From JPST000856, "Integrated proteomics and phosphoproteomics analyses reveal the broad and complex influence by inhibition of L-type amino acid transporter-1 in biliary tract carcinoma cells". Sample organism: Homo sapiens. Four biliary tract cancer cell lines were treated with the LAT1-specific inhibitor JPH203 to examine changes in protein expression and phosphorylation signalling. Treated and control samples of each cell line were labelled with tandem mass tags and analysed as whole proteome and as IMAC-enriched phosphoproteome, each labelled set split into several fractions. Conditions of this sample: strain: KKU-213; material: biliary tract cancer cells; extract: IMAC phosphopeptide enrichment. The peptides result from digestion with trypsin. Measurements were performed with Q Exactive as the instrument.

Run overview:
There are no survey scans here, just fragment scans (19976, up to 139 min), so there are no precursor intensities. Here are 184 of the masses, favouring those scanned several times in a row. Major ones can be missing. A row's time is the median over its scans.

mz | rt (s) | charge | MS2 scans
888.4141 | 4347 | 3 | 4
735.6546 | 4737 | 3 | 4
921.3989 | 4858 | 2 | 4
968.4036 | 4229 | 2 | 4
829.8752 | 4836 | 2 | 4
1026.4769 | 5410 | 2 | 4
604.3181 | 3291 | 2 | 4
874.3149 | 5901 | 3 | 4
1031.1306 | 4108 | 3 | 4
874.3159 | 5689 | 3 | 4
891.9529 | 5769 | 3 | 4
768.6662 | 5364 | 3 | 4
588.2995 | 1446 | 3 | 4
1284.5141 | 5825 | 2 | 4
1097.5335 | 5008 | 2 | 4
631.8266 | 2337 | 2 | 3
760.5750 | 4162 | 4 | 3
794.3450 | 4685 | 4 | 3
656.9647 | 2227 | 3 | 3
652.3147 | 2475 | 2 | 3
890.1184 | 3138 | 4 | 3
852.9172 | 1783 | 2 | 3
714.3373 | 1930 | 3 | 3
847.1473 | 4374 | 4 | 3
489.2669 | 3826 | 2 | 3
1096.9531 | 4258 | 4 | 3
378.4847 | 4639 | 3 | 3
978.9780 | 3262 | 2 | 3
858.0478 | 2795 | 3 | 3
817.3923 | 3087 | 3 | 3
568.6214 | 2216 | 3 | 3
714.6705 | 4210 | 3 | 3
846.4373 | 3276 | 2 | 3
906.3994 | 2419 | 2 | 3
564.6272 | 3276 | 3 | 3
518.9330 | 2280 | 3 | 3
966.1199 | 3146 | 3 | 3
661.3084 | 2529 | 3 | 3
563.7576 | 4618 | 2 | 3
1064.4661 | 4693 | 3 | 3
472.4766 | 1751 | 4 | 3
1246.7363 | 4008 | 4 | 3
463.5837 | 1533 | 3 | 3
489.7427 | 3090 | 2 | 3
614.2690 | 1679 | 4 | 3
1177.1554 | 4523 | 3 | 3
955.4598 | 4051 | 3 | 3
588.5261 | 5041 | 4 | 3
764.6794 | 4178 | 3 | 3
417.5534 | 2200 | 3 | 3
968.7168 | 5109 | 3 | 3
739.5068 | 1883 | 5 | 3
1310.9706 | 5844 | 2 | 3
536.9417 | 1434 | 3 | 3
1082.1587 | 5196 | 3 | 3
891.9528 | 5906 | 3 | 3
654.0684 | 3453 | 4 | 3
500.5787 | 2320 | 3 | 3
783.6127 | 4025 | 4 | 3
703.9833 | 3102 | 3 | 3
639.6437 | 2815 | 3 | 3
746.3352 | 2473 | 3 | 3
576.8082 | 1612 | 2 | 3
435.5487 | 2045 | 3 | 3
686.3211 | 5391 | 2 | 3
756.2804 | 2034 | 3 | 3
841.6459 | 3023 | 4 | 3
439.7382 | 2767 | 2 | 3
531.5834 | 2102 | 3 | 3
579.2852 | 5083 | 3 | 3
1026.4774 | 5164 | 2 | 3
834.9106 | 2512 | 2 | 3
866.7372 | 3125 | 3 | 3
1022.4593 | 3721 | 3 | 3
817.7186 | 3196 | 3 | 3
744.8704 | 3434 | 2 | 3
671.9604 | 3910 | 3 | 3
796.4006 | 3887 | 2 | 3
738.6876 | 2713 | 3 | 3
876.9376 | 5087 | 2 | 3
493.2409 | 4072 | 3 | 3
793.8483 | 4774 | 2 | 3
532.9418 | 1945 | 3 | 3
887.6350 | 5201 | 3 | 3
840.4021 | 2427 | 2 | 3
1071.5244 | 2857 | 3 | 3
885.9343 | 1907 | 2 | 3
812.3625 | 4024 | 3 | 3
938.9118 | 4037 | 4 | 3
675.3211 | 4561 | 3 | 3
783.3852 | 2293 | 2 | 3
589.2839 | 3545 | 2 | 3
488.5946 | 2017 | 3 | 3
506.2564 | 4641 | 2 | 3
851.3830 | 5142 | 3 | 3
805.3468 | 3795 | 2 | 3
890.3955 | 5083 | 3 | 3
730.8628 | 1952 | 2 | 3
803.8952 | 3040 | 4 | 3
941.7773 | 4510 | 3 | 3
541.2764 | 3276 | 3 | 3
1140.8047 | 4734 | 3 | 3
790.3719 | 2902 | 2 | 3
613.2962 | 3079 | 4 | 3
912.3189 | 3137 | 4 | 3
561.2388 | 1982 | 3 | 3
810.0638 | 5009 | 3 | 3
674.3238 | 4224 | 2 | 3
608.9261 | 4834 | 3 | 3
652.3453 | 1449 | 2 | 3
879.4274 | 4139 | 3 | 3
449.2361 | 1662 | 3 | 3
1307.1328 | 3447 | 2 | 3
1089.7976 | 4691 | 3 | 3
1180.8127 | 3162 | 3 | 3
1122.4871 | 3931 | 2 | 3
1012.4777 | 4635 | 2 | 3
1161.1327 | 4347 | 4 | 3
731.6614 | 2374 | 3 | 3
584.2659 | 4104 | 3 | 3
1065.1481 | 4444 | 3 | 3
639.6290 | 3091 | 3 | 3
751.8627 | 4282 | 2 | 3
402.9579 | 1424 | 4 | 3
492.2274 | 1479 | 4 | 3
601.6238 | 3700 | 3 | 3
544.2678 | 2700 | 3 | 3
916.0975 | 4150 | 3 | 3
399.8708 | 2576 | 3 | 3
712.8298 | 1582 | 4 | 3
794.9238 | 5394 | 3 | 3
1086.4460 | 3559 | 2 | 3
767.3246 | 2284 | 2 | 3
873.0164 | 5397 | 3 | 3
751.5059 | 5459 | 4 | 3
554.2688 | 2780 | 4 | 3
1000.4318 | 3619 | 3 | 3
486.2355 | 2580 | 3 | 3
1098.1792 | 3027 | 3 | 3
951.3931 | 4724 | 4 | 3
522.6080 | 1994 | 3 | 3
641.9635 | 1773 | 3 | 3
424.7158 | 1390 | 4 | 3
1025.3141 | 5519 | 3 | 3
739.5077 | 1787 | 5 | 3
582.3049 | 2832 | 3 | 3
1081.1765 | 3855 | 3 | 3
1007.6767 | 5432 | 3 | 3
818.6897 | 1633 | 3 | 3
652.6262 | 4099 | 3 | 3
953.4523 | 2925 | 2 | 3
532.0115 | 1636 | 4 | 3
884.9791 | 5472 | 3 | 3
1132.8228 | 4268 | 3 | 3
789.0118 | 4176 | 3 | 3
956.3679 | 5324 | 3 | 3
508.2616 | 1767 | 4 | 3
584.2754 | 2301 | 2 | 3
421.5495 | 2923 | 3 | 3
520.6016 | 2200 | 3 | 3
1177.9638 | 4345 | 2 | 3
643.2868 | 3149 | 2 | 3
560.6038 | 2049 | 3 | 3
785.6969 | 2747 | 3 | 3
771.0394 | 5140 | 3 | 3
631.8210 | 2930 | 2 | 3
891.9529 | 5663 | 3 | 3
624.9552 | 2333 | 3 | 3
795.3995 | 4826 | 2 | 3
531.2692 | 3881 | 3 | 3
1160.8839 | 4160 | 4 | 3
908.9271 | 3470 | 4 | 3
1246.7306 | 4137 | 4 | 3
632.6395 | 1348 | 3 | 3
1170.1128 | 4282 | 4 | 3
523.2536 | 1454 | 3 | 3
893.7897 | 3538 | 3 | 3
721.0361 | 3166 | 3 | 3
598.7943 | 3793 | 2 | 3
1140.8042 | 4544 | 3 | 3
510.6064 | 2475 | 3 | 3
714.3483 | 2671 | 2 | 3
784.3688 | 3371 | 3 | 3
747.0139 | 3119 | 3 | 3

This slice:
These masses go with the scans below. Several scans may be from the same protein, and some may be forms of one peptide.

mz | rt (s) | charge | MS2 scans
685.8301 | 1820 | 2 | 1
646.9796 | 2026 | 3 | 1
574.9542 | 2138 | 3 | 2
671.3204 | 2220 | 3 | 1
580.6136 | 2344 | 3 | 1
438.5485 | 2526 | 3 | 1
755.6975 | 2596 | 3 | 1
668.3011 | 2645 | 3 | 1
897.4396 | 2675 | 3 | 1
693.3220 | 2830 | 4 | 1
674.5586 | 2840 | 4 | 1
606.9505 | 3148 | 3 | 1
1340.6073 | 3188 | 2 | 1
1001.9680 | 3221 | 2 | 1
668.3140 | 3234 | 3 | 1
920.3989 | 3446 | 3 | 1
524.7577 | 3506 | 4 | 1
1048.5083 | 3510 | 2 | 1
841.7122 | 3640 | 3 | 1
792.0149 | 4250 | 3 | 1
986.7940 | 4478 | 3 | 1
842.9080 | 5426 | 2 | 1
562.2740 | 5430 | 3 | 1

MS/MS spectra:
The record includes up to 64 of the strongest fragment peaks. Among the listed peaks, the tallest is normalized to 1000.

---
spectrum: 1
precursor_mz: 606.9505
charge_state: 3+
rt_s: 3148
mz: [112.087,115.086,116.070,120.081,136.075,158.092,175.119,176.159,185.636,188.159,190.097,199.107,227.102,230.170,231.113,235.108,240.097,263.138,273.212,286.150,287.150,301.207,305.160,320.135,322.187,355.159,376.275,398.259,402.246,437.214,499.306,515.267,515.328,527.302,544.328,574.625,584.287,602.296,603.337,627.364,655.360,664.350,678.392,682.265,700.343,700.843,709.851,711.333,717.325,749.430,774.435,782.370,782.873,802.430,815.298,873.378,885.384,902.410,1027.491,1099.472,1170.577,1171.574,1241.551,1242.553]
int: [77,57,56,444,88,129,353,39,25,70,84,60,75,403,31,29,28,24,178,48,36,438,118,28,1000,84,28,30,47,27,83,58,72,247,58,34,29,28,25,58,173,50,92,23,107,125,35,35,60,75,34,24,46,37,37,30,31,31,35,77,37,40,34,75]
Call: (tmt)-APEQFQS(ph)REDFR, confident
From: SH3 domain-binding protein 4 (SH3BP4, Q9P0V3)
Matched peaks: y(1) +R at 175.12; y(2) +F at 322.19; y(3) +D at 437.21; b(1) +(tmt)-A at 301.21; b(2) +P at 398.26; b(3) +E at 527.30; b(4) +Q at 655.36; b(5) +F at 802.43; y(1)-NH3 at 158.09; y(2)-NH3 at 305.16; b(10)-H3PO4^2 at 700.34; a(1) at 273.21; a(3) at 499.31; a(4) at 627.36; a(5) at 774.44; internal PE-CO at 199.11; internal PE at 227.10; internal RE at 286.15; internal PEQ at 355.16; Imm-R-NH3 at 112.09; Imm-F at 120.08; cleaved tag at 230.17; b(10)-H3PO4^2 isotope at 700.84

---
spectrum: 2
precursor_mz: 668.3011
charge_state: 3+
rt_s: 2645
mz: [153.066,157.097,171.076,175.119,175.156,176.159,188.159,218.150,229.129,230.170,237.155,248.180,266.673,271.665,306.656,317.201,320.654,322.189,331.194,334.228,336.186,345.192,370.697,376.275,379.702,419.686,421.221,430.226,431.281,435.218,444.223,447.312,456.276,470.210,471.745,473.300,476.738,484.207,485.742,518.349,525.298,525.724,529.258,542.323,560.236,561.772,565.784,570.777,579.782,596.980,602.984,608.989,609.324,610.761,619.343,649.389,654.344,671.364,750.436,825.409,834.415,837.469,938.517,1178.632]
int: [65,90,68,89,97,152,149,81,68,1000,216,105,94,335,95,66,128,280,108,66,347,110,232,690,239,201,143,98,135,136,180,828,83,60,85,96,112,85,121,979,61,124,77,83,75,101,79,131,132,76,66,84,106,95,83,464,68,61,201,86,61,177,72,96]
Call: (tmt)-SRS(ph)ES(ph)ETSTMAAK(tmt), fairly confident
From: Protein ARK2N (ARK2N, Q96B23)
Matched peaks: y(1) +K(tmt) at 376.28; y(2) +A at 447.31; y(3) +A at 518.35; y(4) +M at 649.39; y(5) +T at 750.44; y(6) +S at 837.47; y(7) +T at 938.52; b(1) +(tmt)-S at 317.20; b(2) +R at 473.30; b(2)^2 at 237.16; b(3)^2 +S(ph) at 320.65; b(2)-NH3 at 456.28; b(3)-H3PO4 at 542.32; b(3)-H3PO4^2 at 271.67; b(4)-H3PO4 at 671.36; b(4)-H3PO4^2 at 336.19; b(5)-H3PO4^2 at 419.69; b(6)-H3PO4^2 at 484.21; cleaved tag at 230.17

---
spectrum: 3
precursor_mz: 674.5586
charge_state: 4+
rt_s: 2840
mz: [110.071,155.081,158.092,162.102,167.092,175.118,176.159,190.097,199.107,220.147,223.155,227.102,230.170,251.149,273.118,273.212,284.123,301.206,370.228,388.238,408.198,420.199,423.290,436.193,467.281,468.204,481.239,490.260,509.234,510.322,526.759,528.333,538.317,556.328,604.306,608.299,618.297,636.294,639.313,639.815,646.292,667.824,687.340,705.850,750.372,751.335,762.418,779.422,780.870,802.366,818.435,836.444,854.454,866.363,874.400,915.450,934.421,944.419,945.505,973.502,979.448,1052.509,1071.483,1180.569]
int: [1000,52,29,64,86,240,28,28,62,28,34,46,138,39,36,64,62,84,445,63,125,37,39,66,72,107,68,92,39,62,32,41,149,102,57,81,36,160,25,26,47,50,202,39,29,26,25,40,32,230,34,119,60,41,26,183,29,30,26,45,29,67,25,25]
Call: (tmt)-AS(ph)PAPGSGHPEGPGAHLDM(ox)NSLDR, confident
From: Mitochondrial import receptor subunit TOM70 (TOMM70, O94826)
Matched peaks: y(1) +R at 175.12; y(4) +SLD at 490.26; y(5) +N at 604.31; y(6) +M(ox) at 751.34; y(7) +D at 866.36; y(8) +L at 979.45; b(1) +(tmt)-A at 301.21; b(2) +S(ph) at 468.20; b(4) +PA at 636.29; b(8) at 934.42; b(9) +H at 1071.48; y(1)-NH3 at 158.09; y(2)-NH3 at 273.12; y(6)-CH4SO at 687.34; y(7)-CH4SO at 802.37; y(8)-CH4SO at 915.45; y(9)-CH4SO at 1052.51; y(11)-CH4SO at 1180.57; y(18)-H2O^2 at 944.42; b(2)-H3PO4 at 370.23; b(3)-H3PO4 at 467.28; b(4)-H3PO4 at 538.32; b(7)-H3PO4 at 779.42; b(8)-H3PO4 at 836.44; b(9)-H3PO4 at 973.50; b(14)-H3PO4^2 at 705.85; a(1) at 273.21; a(4) at 608.30; internal PG at 155.08; internal PE-CO at 199.11; internal HL-CO at 223.16; internal PE at 227.10; internal HL at 251.15; internal PEG at 284.12; internal PGSGH at 436.19; internal PEGPGA at 509.23; Imm-H at 110.07; cleaved tag at 230.17

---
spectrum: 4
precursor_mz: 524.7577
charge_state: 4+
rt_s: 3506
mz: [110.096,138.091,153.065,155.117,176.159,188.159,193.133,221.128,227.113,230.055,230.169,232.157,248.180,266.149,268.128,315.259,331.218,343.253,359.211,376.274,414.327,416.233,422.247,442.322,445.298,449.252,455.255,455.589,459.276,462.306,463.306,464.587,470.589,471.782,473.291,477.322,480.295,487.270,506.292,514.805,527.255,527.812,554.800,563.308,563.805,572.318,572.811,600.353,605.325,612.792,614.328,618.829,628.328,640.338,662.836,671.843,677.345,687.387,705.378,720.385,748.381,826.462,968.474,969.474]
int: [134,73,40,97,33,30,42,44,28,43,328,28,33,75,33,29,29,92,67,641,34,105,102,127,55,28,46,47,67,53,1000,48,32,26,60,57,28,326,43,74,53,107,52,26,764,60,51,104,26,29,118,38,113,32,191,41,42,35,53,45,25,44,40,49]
Call: (tmt)-EGALSRVS(ph)DES(ph)LSK(tmt), fairly confident
From: Sodium-dependent phosphate transporter 2 (SLC20A2, Q08357)
Matched peaks: y(1) +K(tmt) at 376.27; y(2) +S at 463.31; y(2)^2 at 232.16; b(1) +(tmt)-E at 359.21; b(2) +G at 416.23; b(3) +A at 487.27; b(4) +L at 600.35; b(5) +S at 687.39; b(6)^2 +R at 422.25; b(7)^2 +V at 471.78; b(9)^2 +S(ph)D at 612.79; y(2)-H2O at 445.30; b(6)-NH3 at 826.46; b(8)-H3PO4^2 at 506.29; b(9)-H3PO4^2 at 563.81; b(10)-H3PO4^2 at 628.33; a(1) at 331.22; a(3) at 459.28; cleaved tag at 230.17

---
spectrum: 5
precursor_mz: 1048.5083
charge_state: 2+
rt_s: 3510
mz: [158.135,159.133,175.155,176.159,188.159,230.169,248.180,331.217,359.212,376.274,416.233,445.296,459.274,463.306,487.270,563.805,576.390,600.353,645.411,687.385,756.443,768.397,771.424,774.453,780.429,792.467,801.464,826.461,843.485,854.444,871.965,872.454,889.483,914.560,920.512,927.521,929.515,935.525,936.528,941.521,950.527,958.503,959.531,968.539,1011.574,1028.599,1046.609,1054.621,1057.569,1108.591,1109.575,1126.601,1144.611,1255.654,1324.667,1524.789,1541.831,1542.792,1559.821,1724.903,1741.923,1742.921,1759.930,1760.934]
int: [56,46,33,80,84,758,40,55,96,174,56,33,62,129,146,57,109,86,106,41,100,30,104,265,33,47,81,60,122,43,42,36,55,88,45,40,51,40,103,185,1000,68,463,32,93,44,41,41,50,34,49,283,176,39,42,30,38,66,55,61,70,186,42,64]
The same neutral mass as scan 4, in a different charge state and at about the same time. Shared peaks include scan 4's b(1), b(2), b(3), b(4), b(5), y(1) and y(2).
Call: (tmt)-EGALSRVS(ph)DES(ph)LSK(tmt), confident
From: Sodium-dependent phosphate transporter 2 (SLC20A2, Q08357)
Matched peaks: y(1) +K(tmt) at 376.27; y(2) +S at 463.31; y(3) +L at 576.39; b(1) +(tmt)-E at 359.21; b(2) +G at 416.23; b(3) +A at 487.27; b(4) +L at 600.35; b(5) +S at 687.39; b(6) +R at 843.49; y(2)-H2O at 445.30; y(4)-H3PO4 at 645.41; y(5)-H3PO4 at 774.45; y(6)-H3PO4 at 889.48; b(6)-NH3 at 826.46; b(8)-H3PO4 at 1011.57; b(9)-H3PO4 at 1126.60; b(9)-H3PO4^2 at 563.81; b(10)-H3PO4 at 1255.65; a(1) at 331.22; a(3) at 459.27; cleaved tag at 230.17

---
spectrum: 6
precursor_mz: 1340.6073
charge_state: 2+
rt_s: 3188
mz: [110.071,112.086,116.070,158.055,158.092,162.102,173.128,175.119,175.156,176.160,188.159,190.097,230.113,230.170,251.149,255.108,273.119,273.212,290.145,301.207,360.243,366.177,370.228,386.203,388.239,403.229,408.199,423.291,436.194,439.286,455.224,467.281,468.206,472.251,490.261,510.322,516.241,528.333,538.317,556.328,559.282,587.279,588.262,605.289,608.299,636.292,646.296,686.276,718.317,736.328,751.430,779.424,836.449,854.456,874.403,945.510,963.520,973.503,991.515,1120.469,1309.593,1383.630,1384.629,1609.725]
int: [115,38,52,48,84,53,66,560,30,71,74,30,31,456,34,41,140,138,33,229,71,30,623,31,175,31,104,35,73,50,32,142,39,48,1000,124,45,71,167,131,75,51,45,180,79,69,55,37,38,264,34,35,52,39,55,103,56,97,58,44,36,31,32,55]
Call: (tmt)-ASPAPGSGHPEGPGAHLDMN(deam)S(ph)LDR, tentative; (tmt)-AS(ph)PAPGSGHPEGPGAHLDMNSLDR as its M+1 isotope, tentative
From: Mitochondrial import receptor subunit TOM70 (TOMM70, O94826)
Matched peaks for the first candidate: y(1) +R at 175.12; y(2) +D at 290.15; y(3) +L at 403.23; b(1) +(tmt)-A at 301.21; b(2) +S at 388.24; b(4) +PA at 556.33; b(8) at 854.46; b(9) +H at 991.52; y(1)-NH3 at 158.09; y(2)-NH3 at 273.12; y(3)-NH3 at 386.20; y(4)-H3PO4 at 472.25; y(5)-H3PO4 at 587.28; y(6)-H3PO4 at 718.32; b(2)-H2O at 370.23; b(3)-H2O at 467.28; b(4)-H2O at 538.32; b(7)-H2O at 779.42; b(8)-H2O at 836.45; b(9)-H2O at 973.50; a(1) at 273.21; a(2) at 360.24; a(4) at 528.33; a(9) at 963.52; internal HL at 251.15; internal HLD at 366.18; internal PGSGH at 436.19; Imm-H at 110.07; Imm-R-NH3 at 112.09; cleaved tag at 230.17

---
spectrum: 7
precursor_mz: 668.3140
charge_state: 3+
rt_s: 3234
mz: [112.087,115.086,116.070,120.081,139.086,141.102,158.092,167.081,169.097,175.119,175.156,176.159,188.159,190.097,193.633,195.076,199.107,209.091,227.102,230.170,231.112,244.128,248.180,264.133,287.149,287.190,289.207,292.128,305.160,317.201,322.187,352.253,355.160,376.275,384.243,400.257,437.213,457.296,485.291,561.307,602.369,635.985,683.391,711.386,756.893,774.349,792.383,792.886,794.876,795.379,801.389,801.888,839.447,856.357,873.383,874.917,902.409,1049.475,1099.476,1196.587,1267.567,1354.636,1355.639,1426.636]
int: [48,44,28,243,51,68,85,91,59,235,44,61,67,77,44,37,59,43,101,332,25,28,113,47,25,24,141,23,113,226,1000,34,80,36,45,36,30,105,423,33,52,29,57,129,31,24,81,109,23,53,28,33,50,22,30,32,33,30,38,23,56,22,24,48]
Against scan 1, the neutral mass is about 184.09 Da heavier. Shared peaks include that scan's y(1), y(2) and y(3). Shifted by that mass: that scan's b(1) to 485.29 (b(3) here), b(3) to 711.39 (b(5) here), b(4) to 839.45 (b(6) here).
Call: (tmt)-SPAPEQFQS(ph)REDFR, confident
From: SH3 domain-binding protein 4 (SH3BP4, Q9P0V3)
Matched peaks: y(1) +R at 175.12; y(2) +F at 322.19; y(3) +D at 437.21; b(1) +(tmt)-S at 317.20; b(3) +PA at 485.29; b(5) +PE at 711.39; b(6) +Q at 839.45; y(1)-NH3 at 158.09; y(2)-NH3 at 305.16; y(13)-H3PO4^2 at 794.88; b(12)-H3PO4^2 at 792.38; a(1) at 289.21; a(3) at 457.30; a(5) at 683.39; internal PA-CO at 141.10; internal PA at 169.10; internal PE-CO at 199.11; internal PE-H2O at 209.09; internal PE at 227.10; internal PEQ at 355.16; Imm-R-NH3 at 112.09; Imm-F at 120.08; cleaved tag at 230.17; b(12)-H3PO4^2 isotope at 792.89

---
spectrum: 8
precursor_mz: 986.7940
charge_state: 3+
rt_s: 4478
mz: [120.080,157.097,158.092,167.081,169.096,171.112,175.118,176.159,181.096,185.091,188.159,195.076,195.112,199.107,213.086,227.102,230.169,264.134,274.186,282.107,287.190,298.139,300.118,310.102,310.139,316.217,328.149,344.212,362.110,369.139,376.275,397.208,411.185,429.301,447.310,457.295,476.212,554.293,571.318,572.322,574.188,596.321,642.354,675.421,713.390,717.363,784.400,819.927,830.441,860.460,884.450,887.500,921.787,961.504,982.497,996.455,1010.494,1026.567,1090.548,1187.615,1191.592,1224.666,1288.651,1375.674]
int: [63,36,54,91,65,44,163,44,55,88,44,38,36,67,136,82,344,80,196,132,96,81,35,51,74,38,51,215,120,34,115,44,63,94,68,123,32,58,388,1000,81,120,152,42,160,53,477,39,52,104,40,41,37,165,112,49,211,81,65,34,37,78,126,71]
Call: (tmt)-NLDPDPEPPS(ph)PDSPTETFAAPAEVR, fairly confident; (tmt)-NLDPDPEPPSPDS(ph)PTETFAAPAEVR, doubtful
From: Spindlin interactor and repressor of chromatin-binding protein (SPINDOC, Q9BUA3)
Matched peaks for the first candidate: y(1) +R at 175.12; y(2) +V at 274.19; y(5) +PAE at 571.32; y(6) +A at 642.35; y(7) +A at 713.39; y(8) +F at 860.46; y(9) +T at 961.50; y(10) +E at 1090.55; y(11) +T at 1191.59; y(12) +P at 1288.65; y(13) +S at 1375.67; b(1) +(tmt)-N at 344.21; b(2) +L at 457.30; b(3) +D at 572.32; b(5) +PD at 784.40; b(7) +PE at 1010.49; y(1)-NH3 at 158.09; y(5)-NH3 at 554.29; a(1) at 316.22; a(2) at 429.30; a(7) at 982.50; internal SP-CO at 157.10; internal SP-H2O at 167.08; internal AP at 169.10; internal PT-CO at 171.11; internal PT-H2O at 181.10; internal SP at 185.09; internal PP at 195.11; internal PT at 199.11; internal DP at 213.09; internal PE at 227.10; internal PDS-H2O at 282.11; internal PAE at 298.14; internal PDS at 300.12; internal PDP at 310.14; internal PTE at 328.15; internal PPS(ph) at 362.11; internal PAEV at 397.21; internal PPS(ph)PD at 574.19; Imm-F at 120.08; cleaved tag at 230.17

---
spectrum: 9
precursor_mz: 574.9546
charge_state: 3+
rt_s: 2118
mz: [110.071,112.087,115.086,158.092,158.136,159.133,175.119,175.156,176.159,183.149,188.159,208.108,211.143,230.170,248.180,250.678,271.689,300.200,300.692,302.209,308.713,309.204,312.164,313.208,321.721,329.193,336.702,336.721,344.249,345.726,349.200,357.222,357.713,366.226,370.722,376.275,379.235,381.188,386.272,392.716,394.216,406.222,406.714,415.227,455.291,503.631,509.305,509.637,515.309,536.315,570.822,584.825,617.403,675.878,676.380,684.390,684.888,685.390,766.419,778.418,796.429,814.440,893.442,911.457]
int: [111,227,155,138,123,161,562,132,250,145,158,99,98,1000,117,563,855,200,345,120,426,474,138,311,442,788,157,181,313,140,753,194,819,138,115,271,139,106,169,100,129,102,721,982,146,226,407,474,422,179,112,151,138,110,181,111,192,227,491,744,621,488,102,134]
Call: (tmt)-RRGN(deam)DPLTS(ph)SPGR, leaning
From: DNA replication licensing factor MCM2 (MCM2, P49736), if the peptide is right
Matched peaks: y(1) +R at 175.12; y(3) +PG at 329.19; b(1) +(tmt)-R at 386.27; b(2)^2 +R at 271.69; b(3)^2 +G at 300.20; b(4)^2 +N(deam) at 357.71; b(5)^2 +D at 415.23; b(8)^2 +PLT at 570.82; y(1)-NH3 at 158.09; y(3)-NH3 at 312.16; y(8)-H3PO4 at 796.43; y(9)-H3PO4 at 911.46; b(4)-NH3^2 at 349.20; b(5)-H2O^2 at 406.22; b(5)-NH3^2 at 406.71; Imm-R-NH3 at 112.09; cleaved tag at 230.17

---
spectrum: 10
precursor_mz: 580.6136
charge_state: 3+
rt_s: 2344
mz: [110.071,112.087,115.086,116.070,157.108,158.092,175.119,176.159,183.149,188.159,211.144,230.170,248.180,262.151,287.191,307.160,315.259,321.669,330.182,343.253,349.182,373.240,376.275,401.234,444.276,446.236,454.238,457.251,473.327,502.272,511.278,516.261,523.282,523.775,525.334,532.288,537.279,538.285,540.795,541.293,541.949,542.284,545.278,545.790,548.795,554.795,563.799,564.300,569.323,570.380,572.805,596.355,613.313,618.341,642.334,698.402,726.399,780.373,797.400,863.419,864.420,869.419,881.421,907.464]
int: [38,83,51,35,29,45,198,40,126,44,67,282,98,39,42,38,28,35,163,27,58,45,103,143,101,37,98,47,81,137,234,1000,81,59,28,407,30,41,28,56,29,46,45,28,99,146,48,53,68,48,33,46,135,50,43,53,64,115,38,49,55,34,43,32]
Call: (tmt)-GNDPLTSS(ph)PGRSSR, tentative; (tmt)-GNDPLTS(ph)SPGRSSR, doubtful; (tmt)-GNDPLT(ph)SSPGRSSR, doubtful
From: DNA replication licensing factor MCM2 (MCM2, P49736)
Matched peaks for the first candidate: y(1) +R at 175.12; y(2) +S at 262.15; y(3) +S at 349.18; y(6)^2 +PGR at 330.18; b(1) +(tmt)-G at 287.19; b(2) +N at 401.23; b(3) +D at 516.26; b(4) +P at 613.31; b(5) +L at 726.40; y(1)-H2O at 157.11; y(1)-NH3 at 158.09; y(5)-NH3 at 545.28; y(6)-NH3 at 642.33; y(6)-NH3^2 at 321.67; y(11)-H3PO4^2 at 563.80; a(2) at 373.24; a(5) at 698.40; Imm-R-NH3 at 112.09; cleaved tag at 230.17; y(11)-H3PO4^2 isotope at 564.30

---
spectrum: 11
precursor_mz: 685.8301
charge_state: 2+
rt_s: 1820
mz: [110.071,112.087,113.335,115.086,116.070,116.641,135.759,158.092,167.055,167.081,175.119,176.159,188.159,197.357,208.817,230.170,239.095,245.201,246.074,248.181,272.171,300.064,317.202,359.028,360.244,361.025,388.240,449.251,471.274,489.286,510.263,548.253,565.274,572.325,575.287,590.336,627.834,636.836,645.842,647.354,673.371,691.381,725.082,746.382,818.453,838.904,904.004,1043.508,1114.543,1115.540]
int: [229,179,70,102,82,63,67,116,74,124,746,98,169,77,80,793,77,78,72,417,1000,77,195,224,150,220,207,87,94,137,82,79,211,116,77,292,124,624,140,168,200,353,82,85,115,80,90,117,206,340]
Call: (tmt)-SATTTPSGS(ph)PR, fairly confident; (tmt)-SATTTPS(ph)GSPR, doubtful
From: AP2-associated protein kinase 1 (AAK1, Q2M2I8)
Matched peaks for the first candidate: y(1) +R at 175.12; y(2) +P at 272.17; b(1) +(tmt)-S at 317.20; b(2) +A at 388.24; b(3) +T at 489.29; b(4) +T at 590.34; b(5) +T at 691.38; y(1)-NH3 at 158.09; b(3)-H2O at 471.27; b(4)-H2O at 572.33; b(5)-H2O at 673.37; a(2) at 360.24; prec-H3PO4^2 at 636.84; Imm-R-NH3 at 112.09; cleaved tag at 230.17

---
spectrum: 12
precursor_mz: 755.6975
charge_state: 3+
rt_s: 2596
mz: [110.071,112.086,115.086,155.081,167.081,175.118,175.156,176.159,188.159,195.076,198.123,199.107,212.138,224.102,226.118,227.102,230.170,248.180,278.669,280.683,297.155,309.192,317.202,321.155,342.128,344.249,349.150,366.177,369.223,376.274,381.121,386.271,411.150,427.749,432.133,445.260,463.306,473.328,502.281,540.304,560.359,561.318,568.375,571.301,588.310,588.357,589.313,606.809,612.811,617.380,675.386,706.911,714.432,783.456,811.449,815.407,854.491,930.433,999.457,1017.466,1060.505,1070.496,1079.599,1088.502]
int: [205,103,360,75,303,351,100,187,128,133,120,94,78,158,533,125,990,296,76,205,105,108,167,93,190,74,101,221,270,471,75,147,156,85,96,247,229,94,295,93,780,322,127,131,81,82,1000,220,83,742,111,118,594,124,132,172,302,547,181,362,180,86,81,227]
Call: (tmt)-SQGSPEDSAPQAS(ph)PGPSK(tmt), confident
From: GEM-interacting protein (GMIP, Q9P107)
Matched peaks: y(1) +K(tmt) at 376.27; y(2) +S at 463.31; y(3) +P at 560.36; y(3)^2 at 280.68; y(4) +G at 617.38; y(4)^2 at 309.19; y(5) +P at 714.43; b(1) +(tmt)-S at 317.20; b(2) +Q at 445.26; b(3) +G at 502.28; b(4) +S at 589.31; b(6) +PE at 815.41; b(7) +D at 930.43; b(8) +S at 1017.47; b(9) +A at 1088.50; y(6)-H3PO4 at 783.46; y(7)-H3PO4 at 854.49; y(7)-H3PO4^2 at 427.75; y(9)-H3PO4 at 1079.60; y(9)-H3PO4^2 at 540.30; b(4)-H2O at 571.30; b(8)-H2O at 999.46; b(9)-H2O at 1070.50; a(4) at 561.32; a(9) at 1060.51; internal PG at 155.08; internal PQ-CO at 198.12; internal PE-CO at 199.11; internal PQ at 226.12; internal PE at 227.10; internal APQ at 297.16; internal PED at 342.13; cleaved tag at 230.17

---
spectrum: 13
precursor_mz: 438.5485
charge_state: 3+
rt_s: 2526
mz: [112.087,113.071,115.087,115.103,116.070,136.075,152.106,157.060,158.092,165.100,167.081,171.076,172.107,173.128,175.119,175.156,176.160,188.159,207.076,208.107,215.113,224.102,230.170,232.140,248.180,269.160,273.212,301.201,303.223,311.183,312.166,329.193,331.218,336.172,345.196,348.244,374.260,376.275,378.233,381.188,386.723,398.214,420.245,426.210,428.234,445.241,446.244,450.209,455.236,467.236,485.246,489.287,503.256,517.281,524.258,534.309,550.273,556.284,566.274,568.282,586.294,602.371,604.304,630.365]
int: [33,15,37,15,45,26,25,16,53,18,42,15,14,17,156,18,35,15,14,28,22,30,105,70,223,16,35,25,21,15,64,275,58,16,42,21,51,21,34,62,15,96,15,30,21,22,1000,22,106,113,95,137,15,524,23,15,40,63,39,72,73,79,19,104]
Call: (tmt)-TDALTSS(ph)PGR, fairly confident; (tmt)-TDALT(ph)SSPGR, doubtful; (tmt)-TDALTS(ph)SPGR, doubtful
From: DNA replication licensing factor MCM2 (MCM2, P49736)
Matched peaks for the first candidate: y(1) +R at 175.12; y(2) +G at 232.14; y(3) +P at 329.19; y(3)^2 at 165.10; b(1) +(tmt)-T at 331.22; b(2) +D at 446.24; b(3) +A at 517.28; b(4) +L at 630.37; y(1)-NH3 at 158.09; y(2)-NH3 at 215.11; y(3)-H2O at 311.18; y(3)-NH3 at 312.17; y(4)-H3PO4 at 398.21; y(5)-H3PO4 at 485.25; y(6)-H3PO4 at 586.29; b(2)-H2O at 428.23; a(1) at 303.22; a(3) at 489.29; a(4) at 602.37; Imm-R-NH3 at 112.09; cleaved tag at 230.17

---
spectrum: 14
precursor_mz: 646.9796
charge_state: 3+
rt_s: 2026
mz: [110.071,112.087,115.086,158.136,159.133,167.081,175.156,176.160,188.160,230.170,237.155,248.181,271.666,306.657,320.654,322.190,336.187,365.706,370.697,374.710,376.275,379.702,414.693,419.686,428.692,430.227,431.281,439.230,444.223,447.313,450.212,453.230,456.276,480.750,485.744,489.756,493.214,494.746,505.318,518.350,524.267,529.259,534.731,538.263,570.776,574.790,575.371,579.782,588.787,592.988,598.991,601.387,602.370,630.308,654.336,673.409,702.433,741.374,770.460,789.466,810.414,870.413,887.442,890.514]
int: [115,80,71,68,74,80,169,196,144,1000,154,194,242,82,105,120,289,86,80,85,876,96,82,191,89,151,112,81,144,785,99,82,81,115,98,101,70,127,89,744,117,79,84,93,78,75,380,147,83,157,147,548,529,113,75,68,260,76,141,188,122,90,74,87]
Compared with scan 2, this peptide measures about 63.96 Da lighter. Shared peaks include that scan's b(2)^2, b(3)^2, y(1), y(2) and y(3).
Call: (tmt)-SRS(ph)ESETSTM(ox)AAK(tmt), confident
From: Protein ARK2N (ARK2N, Q96B23)
Matched peaks: y(1) +K(tmt) at 376.28; y(2) +A at 447.31; y(3) +A at 518.35; b(2)^2 +(tmt)-SR at 237.16; b(3)^2 +S(ph) at 320.65; b(5)^2 +ES at 428.69; b(6)^2 +E at 493.21; y(4)-CH4SO at 601.39; y(5)-CH4SO at 702.43; y(5)-H2O^2 at 374.71; y(6)-CH4SO at 789.47; y(7)-CH4SO at 890.51; b(2)-NH3 at 456.28; b(3)-H3PO4^2 at 271.67; b(4)-H3PO4^2 at 336.19; b(5)-H3PO4^2 at 379.70; b(5)-H2O^2 at 419.69; b(6)-H3PO4 at 887.44; b(6)-H3PO4^2 at 444.22; b(7)-H3PO4^2 at 494.75; b(7)-H2O^2 at 534.73; b(8)-H3PO4^2 at 538.26; b(9)-H3PO4^2 at 588.79; Imm-R-NH3 at 112.09; cleaved tag at 230.17

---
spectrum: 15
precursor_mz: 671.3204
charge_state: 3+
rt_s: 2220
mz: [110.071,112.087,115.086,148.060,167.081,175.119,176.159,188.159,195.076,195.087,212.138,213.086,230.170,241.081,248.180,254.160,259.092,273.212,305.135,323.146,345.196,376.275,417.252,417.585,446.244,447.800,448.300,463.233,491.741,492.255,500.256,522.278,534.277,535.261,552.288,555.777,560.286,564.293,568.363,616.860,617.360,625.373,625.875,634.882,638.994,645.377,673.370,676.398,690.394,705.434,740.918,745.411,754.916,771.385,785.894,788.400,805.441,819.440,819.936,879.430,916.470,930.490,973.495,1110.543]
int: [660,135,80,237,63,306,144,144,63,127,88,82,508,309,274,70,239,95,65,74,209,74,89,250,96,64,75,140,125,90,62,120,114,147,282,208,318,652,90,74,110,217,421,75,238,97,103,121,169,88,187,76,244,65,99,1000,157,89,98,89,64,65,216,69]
Call: no reliable match

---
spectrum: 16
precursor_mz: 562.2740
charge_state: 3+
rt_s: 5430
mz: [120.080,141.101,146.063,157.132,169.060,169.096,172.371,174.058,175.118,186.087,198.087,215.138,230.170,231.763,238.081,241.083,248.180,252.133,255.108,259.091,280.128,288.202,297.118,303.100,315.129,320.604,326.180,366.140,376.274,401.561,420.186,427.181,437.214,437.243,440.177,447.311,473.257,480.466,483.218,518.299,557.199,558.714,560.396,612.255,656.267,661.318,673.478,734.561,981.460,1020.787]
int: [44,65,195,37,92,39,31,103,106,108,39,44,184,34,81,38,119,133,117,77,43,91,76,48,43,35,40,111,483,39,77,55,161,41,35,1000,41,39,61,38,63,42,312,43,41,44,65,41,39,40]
Call: (ac)-MEGQS(ph)VEELLAK(tmt), confident
From: Ribosome biogenesis regulatory protein homolog (RRS1, Q15050)
Matched peaks: y(1) +K(tmt) at 376.27; y(2) +A at 447.31; y(3) +L at 560.40; y(4) +L at 673.48; b(1) +(ac)-M at 174.06; b(2) +E at 303.10; b(5)-H3PO4 at 557.20; b(6)-H3PO4 at 656.27; a(1) at 146.06; internal GQ at 186.09; internal EE-H2O at 241.08; internal EE at 259.09; internal EGQ-H2O at 297.12; internal EGQ at 315.13; cleaved tag at 230.17

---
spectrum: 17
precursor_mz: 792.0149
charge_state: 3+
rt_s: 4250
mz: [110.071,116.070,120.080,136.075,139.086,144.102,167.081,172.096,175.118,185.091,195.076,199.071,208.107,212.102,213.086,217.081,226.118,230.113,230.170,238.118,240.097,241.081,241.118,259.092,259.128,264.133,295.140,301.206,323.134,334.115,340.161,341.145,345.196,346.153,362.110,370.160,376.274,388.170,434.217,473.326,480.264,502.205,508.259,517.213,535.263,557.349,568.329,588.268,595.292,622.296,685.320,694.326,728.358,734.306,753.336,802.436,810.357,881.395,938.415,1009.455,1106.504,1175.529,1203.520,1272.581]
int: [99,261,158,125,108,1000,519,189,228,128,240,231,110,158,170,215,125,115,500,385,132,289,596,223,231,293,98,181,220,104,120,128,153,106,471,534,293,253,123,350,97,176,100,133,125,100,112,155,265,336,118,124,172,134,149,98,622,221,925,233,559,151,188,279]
Call: unassigned

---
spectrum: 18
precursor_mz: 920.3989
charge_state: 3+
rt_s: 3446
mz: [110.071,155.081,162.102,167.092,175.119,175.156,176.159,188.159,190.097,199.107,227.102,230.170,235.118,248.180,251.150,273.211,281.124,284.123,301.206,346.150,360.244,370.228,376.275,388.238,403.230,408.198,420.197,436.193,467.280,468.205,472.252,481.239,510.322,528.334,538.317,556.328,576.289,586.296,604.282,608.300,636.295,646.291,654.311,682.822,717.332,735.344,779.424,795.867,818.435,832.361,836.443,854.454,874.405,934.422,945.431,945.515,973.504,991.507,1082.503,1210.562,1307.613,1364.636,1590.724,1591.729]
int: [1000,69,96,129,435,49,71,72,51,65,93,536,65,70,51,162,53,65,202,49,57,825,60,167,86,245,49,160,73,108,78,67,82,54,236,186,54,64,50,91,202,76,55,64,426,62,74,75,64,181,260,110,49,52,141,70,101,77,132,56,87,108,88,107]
Relative to scan 3, the neutral mass is about 63.97 Da heavier. Shared peaks include scan 3's b(1), b(2), b(4), b(8) and y(1).
Call: (tmt)-AS(ph)PAPGSGHPEGPGAHLDMNS(ph)LDR, confident
From: Mitochondrial import receptor subunit TOM70 (TOMM70, O94826)
Matched peaks: y(1) +R at 175.12; y(3) +LD at 403.23; b(1) +(tmt)-A at 301.21; b(2) +S(ph) at 468.21; b(4) +PA at 636.30; b(8) at 934.42; y(4)-H3PO4 at 472.25; y(5)-H3PO4 at 586.30; y(6)-H3PO4 at 717.33; y(7)-H3PO4 at 832.36; y(9)-H3PO4 at 1082.50; y(11)-H3PO4 at 1210.56; y(12)-H3PO4 at 1307.61; y(12)-H3PO4^2 at 654.31; y(13)-H3PO4 at 1364.64; y(13)-H3PO4^2 at 682.82; y(15)-H3PO4 at 1590.72; y(15)-H3PO4^2 at 795.87; b(2)-H3PO4 at 370.23; b(3)-H3PO4 at 467.28; b(4)-H3PO4 at 538.32; b(7)-H3PO4 at 779.42; b(8)-H3PO4 at 836.44; b(9)-H3PO4 at 973.50; a(1) at 273.21; a(4) at 608.30; internal PG at 155.08; internal PE-CO at 199.11; internal PE at 227.10; internal HP at 235.12; internal HL at 251.15; internal PEG at 284.12; internal PGSGH at 436.19; Imm-H at 110.07; cleaved tag at 230.17; y(15)-H3PO4 isotope at 1591.73

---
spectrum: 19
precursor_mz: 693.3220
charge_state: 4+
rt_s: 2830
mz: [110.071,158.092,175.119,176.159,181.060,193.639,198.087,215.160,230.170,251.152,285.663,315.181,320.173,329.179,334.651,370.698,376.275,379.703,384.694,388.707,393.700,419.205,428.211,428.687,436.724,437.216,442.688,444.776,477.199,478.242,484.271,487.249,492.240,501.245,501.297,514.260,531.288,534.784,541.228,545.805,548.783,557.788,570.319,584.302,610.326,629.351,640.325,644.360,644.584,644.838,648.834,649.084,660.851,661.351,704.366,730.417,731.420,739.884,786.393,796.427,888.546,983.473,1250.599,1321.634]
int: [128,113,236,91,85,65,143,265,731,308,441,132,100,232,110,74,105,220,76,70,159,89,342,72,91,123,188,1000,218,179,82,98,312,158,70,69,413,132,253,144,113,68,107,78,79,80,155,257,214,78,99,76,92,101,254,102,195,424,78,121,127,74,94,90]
Call: (tmt)-RDS(ph)SES(ph)QLASTESDK(tmt)PTTGR, fairly confident
From: Protein ARK2N (ARK2N, Q96B23)
Matched peaks: y(1) +R at 175.12; y(5) at 531.29; y(6) +K(tmt) at 888.55; y(6)^2 at 444.78; y(8)^2 +SD at 545.81; y(9)^2 +E at 610.33; y(10)^2 +T at 660.85; y(11)^2 +S at 704.37; y(12)^2 +A at 739.88; y(13)^2 +L at 796.43; b(1)^2 +(tmt)-R at 193.64; b(2) +D at 501.30; b(2)^2 at 251.15; b(3)^2 +S(ph) at 334.65; b(5)^2 +SE at 442.69; y(1)-NH3 at 158.09; y(5)-NH3 at 514.26; b(2)-NH3 at 484.27; b(3)-H3PO4 at 570.32; b(3)-H3PO4^2 at 285.66; b(4)-H3PO4^2 at 329.18; b(5)-H3PO4 at 786.39; b(5)-H3PO4^2 at 393.70; b(6)-H3PO4^2 at 477.20; b(7)-H3PO4^2 at 541.23; cleaved tag at 230.17; y(10)^2 isotope at 661.35

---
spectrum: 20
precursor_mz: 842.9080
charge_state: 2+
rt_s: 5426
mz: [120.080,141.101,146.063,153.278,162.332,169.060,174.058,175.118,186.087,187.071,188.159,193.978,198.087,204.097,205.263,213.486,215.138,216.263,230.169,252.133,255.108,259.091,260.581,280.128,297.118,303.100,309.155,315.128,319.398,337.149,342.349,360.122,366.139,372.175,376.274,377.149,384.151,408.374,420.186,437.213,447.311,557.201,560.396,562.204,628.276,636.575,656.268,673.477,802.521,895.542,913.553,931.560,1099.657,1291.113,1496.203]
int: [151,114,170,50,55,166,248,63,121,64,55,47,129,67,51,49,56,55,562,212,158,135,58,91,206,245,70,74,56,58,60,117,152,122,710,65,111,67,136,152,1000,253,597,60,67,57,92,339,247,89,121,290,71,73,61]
Same neutral mass as scan 16, at another charge and at about the same time. The peaks in common include scan 16's b(1), b(2), y(1), y(2), y(3) and y(4).
Call: (ac)-MEGQS(ph)VEELLAK(tmt), confident
From: Ribosome biogenesis regulatory protein homolog (RRS1, Q15050)
Matched peaks: y(1) +K(tmt) at 376.27; y(2) +A at 447.31; y(3) +L at 560.40; y(4) +L at 673.48; y(5) +E at 802.52; y(6) +E at 931.56; b(1) +(ac)-M at 174.06; b(2) +E at 303.10; b(3) +G at 360.12; y(6)-H2O at 913.55; y(8)-H3PO4 at 1099.66; b(5)-H3PO4 at 557.20; b(6)-H3PO4 at 656.27; a(1) at 146.06; internal EG-H2O at 169.06; internal GQ at 186.09; internal EG at 187.07; internal EE at 259.09; internal EGQ-H2O at 297.12; internal EGQ at 315.13; internal EEL at 372.18; cleaved tag at 230.17

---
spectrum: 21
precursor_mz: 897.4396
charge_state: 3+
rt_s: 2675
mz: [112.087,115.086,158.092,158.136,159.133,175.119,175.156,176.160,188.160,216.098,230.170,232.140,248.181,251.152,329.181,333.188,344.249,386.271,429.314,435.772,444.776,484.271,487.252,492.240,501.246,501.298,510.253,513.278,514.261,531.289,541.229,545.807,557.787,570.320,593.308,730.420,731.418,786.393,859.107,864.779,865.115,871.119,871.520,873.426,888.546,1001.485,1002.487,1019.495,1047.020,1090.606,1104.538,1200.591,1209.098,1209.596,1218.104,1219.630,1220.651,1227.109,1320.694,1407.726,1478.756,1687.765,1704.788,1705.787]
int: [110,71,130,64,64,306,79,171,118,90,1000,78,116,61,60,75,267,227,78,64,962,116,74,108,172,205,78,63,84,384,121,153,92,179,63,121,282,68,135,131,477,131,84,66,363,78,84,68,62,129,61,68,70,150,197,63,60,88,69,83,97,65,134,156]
Against scan 19, the neutral mass is about 79.96 Da lighter. Shared peaks include that scan's b(2), b(2)^2, y(1), y(5), y(6), y(6)^2 and y(8)^2.
Call: (tmt)-RDS(ph)SESQLASTESDK(tmt)PTTGR, tentative; (tmt)-RDSS(ph)ESQLASTESDK(tmt)PTTGR, tentative
From: Protein ARK2N (ARK2N, Q96B23)
Matched peaks for the first candidate: y(1) +R at 175.12; y(2) +G at 232.14; y(3) +T at 333.19; y(5) +PT at 531.29; y(6) +K(tmt) at 888.55; y(6)^2 at 444.78; y(8) +SD at 1090.61; y(8)^2 at 545.81; y(10) +TE at 1320.69; y(11) +S at 1407.73; y(12) +A at 1478.76; b(1) +(tmt)-R at 386.27; b(2) +D at 501.30; b(2)^2 at 251.15; y(1)-NH3 at 158.09; y(5)-H2O at 513.28; y(5)-NH3 at 514.26; y(6)-NH3 at 871.52; y(6)-H2O^2 at 435.77; b(2)-NH3 at 484.27; b(3)-H3PO4 at 570.32; b(4)-H3PO4^2 at 329.18; b(5)-H3PO4 at 786.39; b(6)-H3PO4 at 873.43; b(7)-H3PO4 at 1001.49; b(7)-H3PO4^2 at 501.25; b(7)-H2O^2 at 541.23; b(8)-H3PO4^2 at 557.79; b(9)-H3PO4^2 at 593.31; b(14)-H3PO4 at 1704.79; prec-H3PO4^3 at 864.78; internal SQ at 216.10; Imm-R-NH3 at 112.09; cleaved tag at 230.17; b(7)-H3PO4 isotope at 1002.49; b(14)-H3PO4 isotope at 1705.79

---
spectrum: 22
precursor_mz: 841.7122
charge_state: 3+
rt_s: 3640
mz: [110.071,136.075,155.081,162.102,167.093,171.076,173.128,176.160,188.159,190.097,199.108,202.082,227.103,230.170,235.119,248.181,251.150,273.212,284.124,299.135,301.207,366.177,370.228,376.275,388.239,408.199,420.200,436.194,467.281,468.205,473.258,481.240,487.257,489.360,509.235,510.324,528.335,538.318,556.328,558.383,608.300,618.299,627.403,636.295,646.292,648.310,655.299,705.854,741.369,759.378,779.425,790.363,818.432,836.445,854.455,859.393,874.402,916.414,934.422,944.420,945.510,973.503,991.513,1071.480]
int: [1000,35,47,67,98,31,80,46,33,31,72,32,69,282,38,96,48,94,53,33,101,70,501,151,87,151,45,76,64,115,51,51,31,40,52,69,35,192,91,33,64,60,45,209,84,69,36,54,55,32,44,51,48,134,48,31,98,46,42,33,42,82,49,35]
Against scan 18, the neutral mass is about 236.06 Da lighter. Recurring here: that scan's b(1), b(2), b(4) and b(8).
Call: (tmt)-AS(ph)PAPGSGHPEGPGAHLDMNSLD, fairly confident
From: Mitochondrial import receptor subunit TOM70 (TOMM70, O94826)
Matched peaks: y(8) at 944.42; b(1) +(tmt)-A at 301.21; b(2) +S(ph) at 468.21; b(4) +PA at 636.30; b(6) +PG at 790.36; b(8) +SG at 934.42; b(9) +H at 1071.48; b(2)-H3PO4 at 370.23; b(3)-H3PO4 at 467.28; b(4)-H3PO4 at 538.32; b(7)-H3PO4 at 779.43; b(7)-H2O at 859.39; b(8)-H3PO4 at 836.45; b(8)-H2O at 916.41; b(9)-H3PO4 at 973.50; b(9)-H3PO4^2 at 487.26; b(14)-H3PO4^2 at 705.85; b(15)-H3PO4^2 at 741.37; a(1) at 273.21; a(4) at 608.30; internal PG at 155.08; internal PE-CO at 199.11; internal NS at 202.08; internal PE at 227.10; internal HP at 235.12; internal HL at 251.15; internal PEG at 284.12; internal PGSG at 299.14; internal HLD at 366.18; internal PGSGH at 436.19; internal PEGPGA at 509.24; Imm-H at 110.07; cleaved tag at 230.17

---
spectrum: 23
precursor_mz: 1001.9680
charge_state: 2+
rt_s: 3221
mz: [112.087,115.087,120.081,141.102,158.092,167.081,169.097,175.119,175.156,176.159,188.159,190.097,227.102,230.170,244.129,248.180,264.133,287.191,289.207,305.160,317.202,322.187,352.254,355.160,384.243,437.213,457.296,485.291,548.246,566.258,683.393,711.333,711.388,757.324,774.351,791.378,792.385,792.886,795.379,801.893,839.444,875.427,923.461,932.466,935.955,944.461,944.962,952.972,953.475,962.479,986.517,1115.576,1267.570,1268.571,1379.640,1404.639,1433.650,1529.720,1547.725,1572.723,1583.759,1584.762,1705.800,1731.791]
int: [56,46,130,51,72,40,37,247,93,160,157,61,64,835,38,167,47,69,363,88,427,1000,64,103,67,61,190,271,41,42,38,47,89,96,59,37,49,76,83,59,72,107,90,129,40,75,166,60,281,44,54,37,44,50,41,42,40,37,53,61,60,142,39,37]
Same neutral mass as scan 7, in a different charge state and at about the same time. Recurring here: scan 7's b(1), b(3), b(5), b(6), y(1), y(2) and y(3).
Call: (tmt)-SPAPEQFQS(ph)REDFR, confident
From: SH3 domain-binding protein 4 (SH3BP4, Q9P0V3)
Matched peaks: y(1) +R at 175.12; y(2) +F at 322.19; y(3) +D at 437.21; y(4) +E at 566.26; b(1) +(tmt)-S at 317.20; b(3) +PA at 485.29; b(5) +PE at 711.39; b(6) +Q at 839.44; b(7) +F at 986.52; y(1)-NH3 at 158.09; y(2)-NH3 at 305.16; y(4)-H2O at 548.25; y(6)-H3PO4 at 791.38; b(12)-H3PO4 at 1583.76; b(12)-H3PO4^2 at 792.39; a(1) at 289.21; a(3) at 457.30; a(5) at 683.39; prec-H3PO4^2 at 952.97; internal PA-CO at 141.10; internal PA at 169.10; internal PE at 227.10; internal PEQ at 355.16; Imm-R-NH3 at 112.09; Imm-F at 120.08; cleaved tag at 230.17; b(12)-H3PO4^2 isotope at 792.89

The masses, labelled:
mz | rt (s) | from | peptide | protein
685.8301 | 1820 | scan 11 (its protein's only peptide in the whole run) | (tmt)-SATTTPSGS(ph)PR (site uncertain) | AAK1 (rests on one peptide)
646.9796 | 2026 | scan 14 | (tmt)-SRS(ph)ESETSTM(ox)AAK(tmt) | ARK2N
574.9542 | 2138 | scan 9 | (tmt)-RRGN(deam)DPLTS(ph)SPGR (uncertain) | MCM2, if the peptide is right
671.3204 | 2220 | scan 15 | unknown | -
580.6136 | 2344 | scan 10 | (tmt)-GNDPLTSS(ph)PGRSSR (site uncertain) | MCM2
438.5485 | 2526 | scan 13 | (tmt)-TDALTSS(ph)PGR (site uncertain) | MCM2
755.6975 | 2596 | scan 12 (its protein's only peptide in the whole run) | (tmt)-SQGSPEDSAPQAS(ph)PGPSK(tmt) | GMIP (rests on one peptide)
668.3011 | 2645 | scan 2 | (tmt)-SRS(ph)ES(ph)ETSTMAAK(tmt) | ARK2N
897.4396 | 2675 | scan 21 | (tmt)-RDS(ph)SESQLASTESDK(tmt)PTTGR (site uncertain) | ARK2N
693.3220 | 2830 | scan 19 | (tmt)-RDS(ph)SES(ph)QLASTESDK(tmt)PTTGR | ARK2N
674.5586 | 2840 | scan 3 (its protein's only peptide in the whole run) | (tmt)-AS(ph)PAPGSGHPEGPGAHLDM(ox)NSLDR | TOMM70 (rests on one peptide)
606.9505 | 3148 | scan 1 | (tmt)-APEQFQS(ph)REDFR | SH3BP4
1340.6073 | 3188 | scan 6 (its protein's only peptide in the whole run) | (tmt)-ASPAPGSGHPEGPGAHLDMN(deam)S(ph)LDR (modification uncertain) | TOMM70 (rests on one peptide)
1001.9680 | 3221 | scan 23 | (tmt)-SPAPEQFQS(ph)REDFR | SH3BP4
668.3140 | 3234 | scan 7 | (tmt)-SPAPEQFQS(ph)REDFR | SH3BP4
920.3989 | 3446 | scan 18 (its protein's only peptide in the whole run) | (tmt)-AS(ph)PAPGSGHPEGPGAHLDMNS(ph)LDR | TOMM70 (rests on one peptide)
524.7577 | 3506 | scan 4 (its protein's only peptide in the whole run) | (tmt)-EGALSRVS(ph)DES(ph)LSK(tmt) | SLC20A2 (rests on one peptide)
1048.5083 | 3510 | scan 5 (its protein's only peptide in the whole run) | (tmt)-EGALSRVS(ph)DES(ph)LSK(tmt) | SLC20A2 (rests on one peptide)
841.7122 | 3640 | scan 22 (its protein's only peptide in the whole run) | (tmt)-AS(ph)PAPGSGHPEGPGAHLDMNSLD | TOMM70 (rests on one peptide)
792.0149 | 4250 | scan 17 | unknown | -
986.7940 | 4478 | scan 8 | (tmt)-NLDPDPEPPS(ph)PDSPTETFAAPAEVR (site uncertain) | SPINDOC
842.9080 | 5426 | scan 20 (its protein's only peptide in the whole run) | (ac)-MEGQS(ph)VEELLAK(tmt) | RRS1 (rests on one peptide)
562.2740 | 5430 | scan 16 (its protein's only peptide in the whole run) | (ac)-MEGQS(ph)VEELLAK(tmt) | RRS1 (rests on one peptide)

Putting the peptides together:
- Scans 1, 7 and 23: 2 peptides of SH3 domain-binding protein 4 (SH3BP4, Q9P0V3). These scans cover residues 271-284 of its 963 residues.
- Scans 2, 14, 19 and 21: 2 peptides of Protein ARK2N (ARK2N, Q96B23). These scans cover residues 64-83 and 143-155 of its 404 residues.
- Scans 3, 6, 18 and 22: 2 peptides of Mitochondrial import receptor subunit TOM70 (TOMM70, O94826). These scans cover residues 90-113 of its 608 residues.
- Scans 10 and 13: 2 peptides of DNA replication licensing factor MCM2 (MCM2, P49736). These scans cover residues 20-33 and 35-44 of its 904 residues. Scan 9 may belong here too.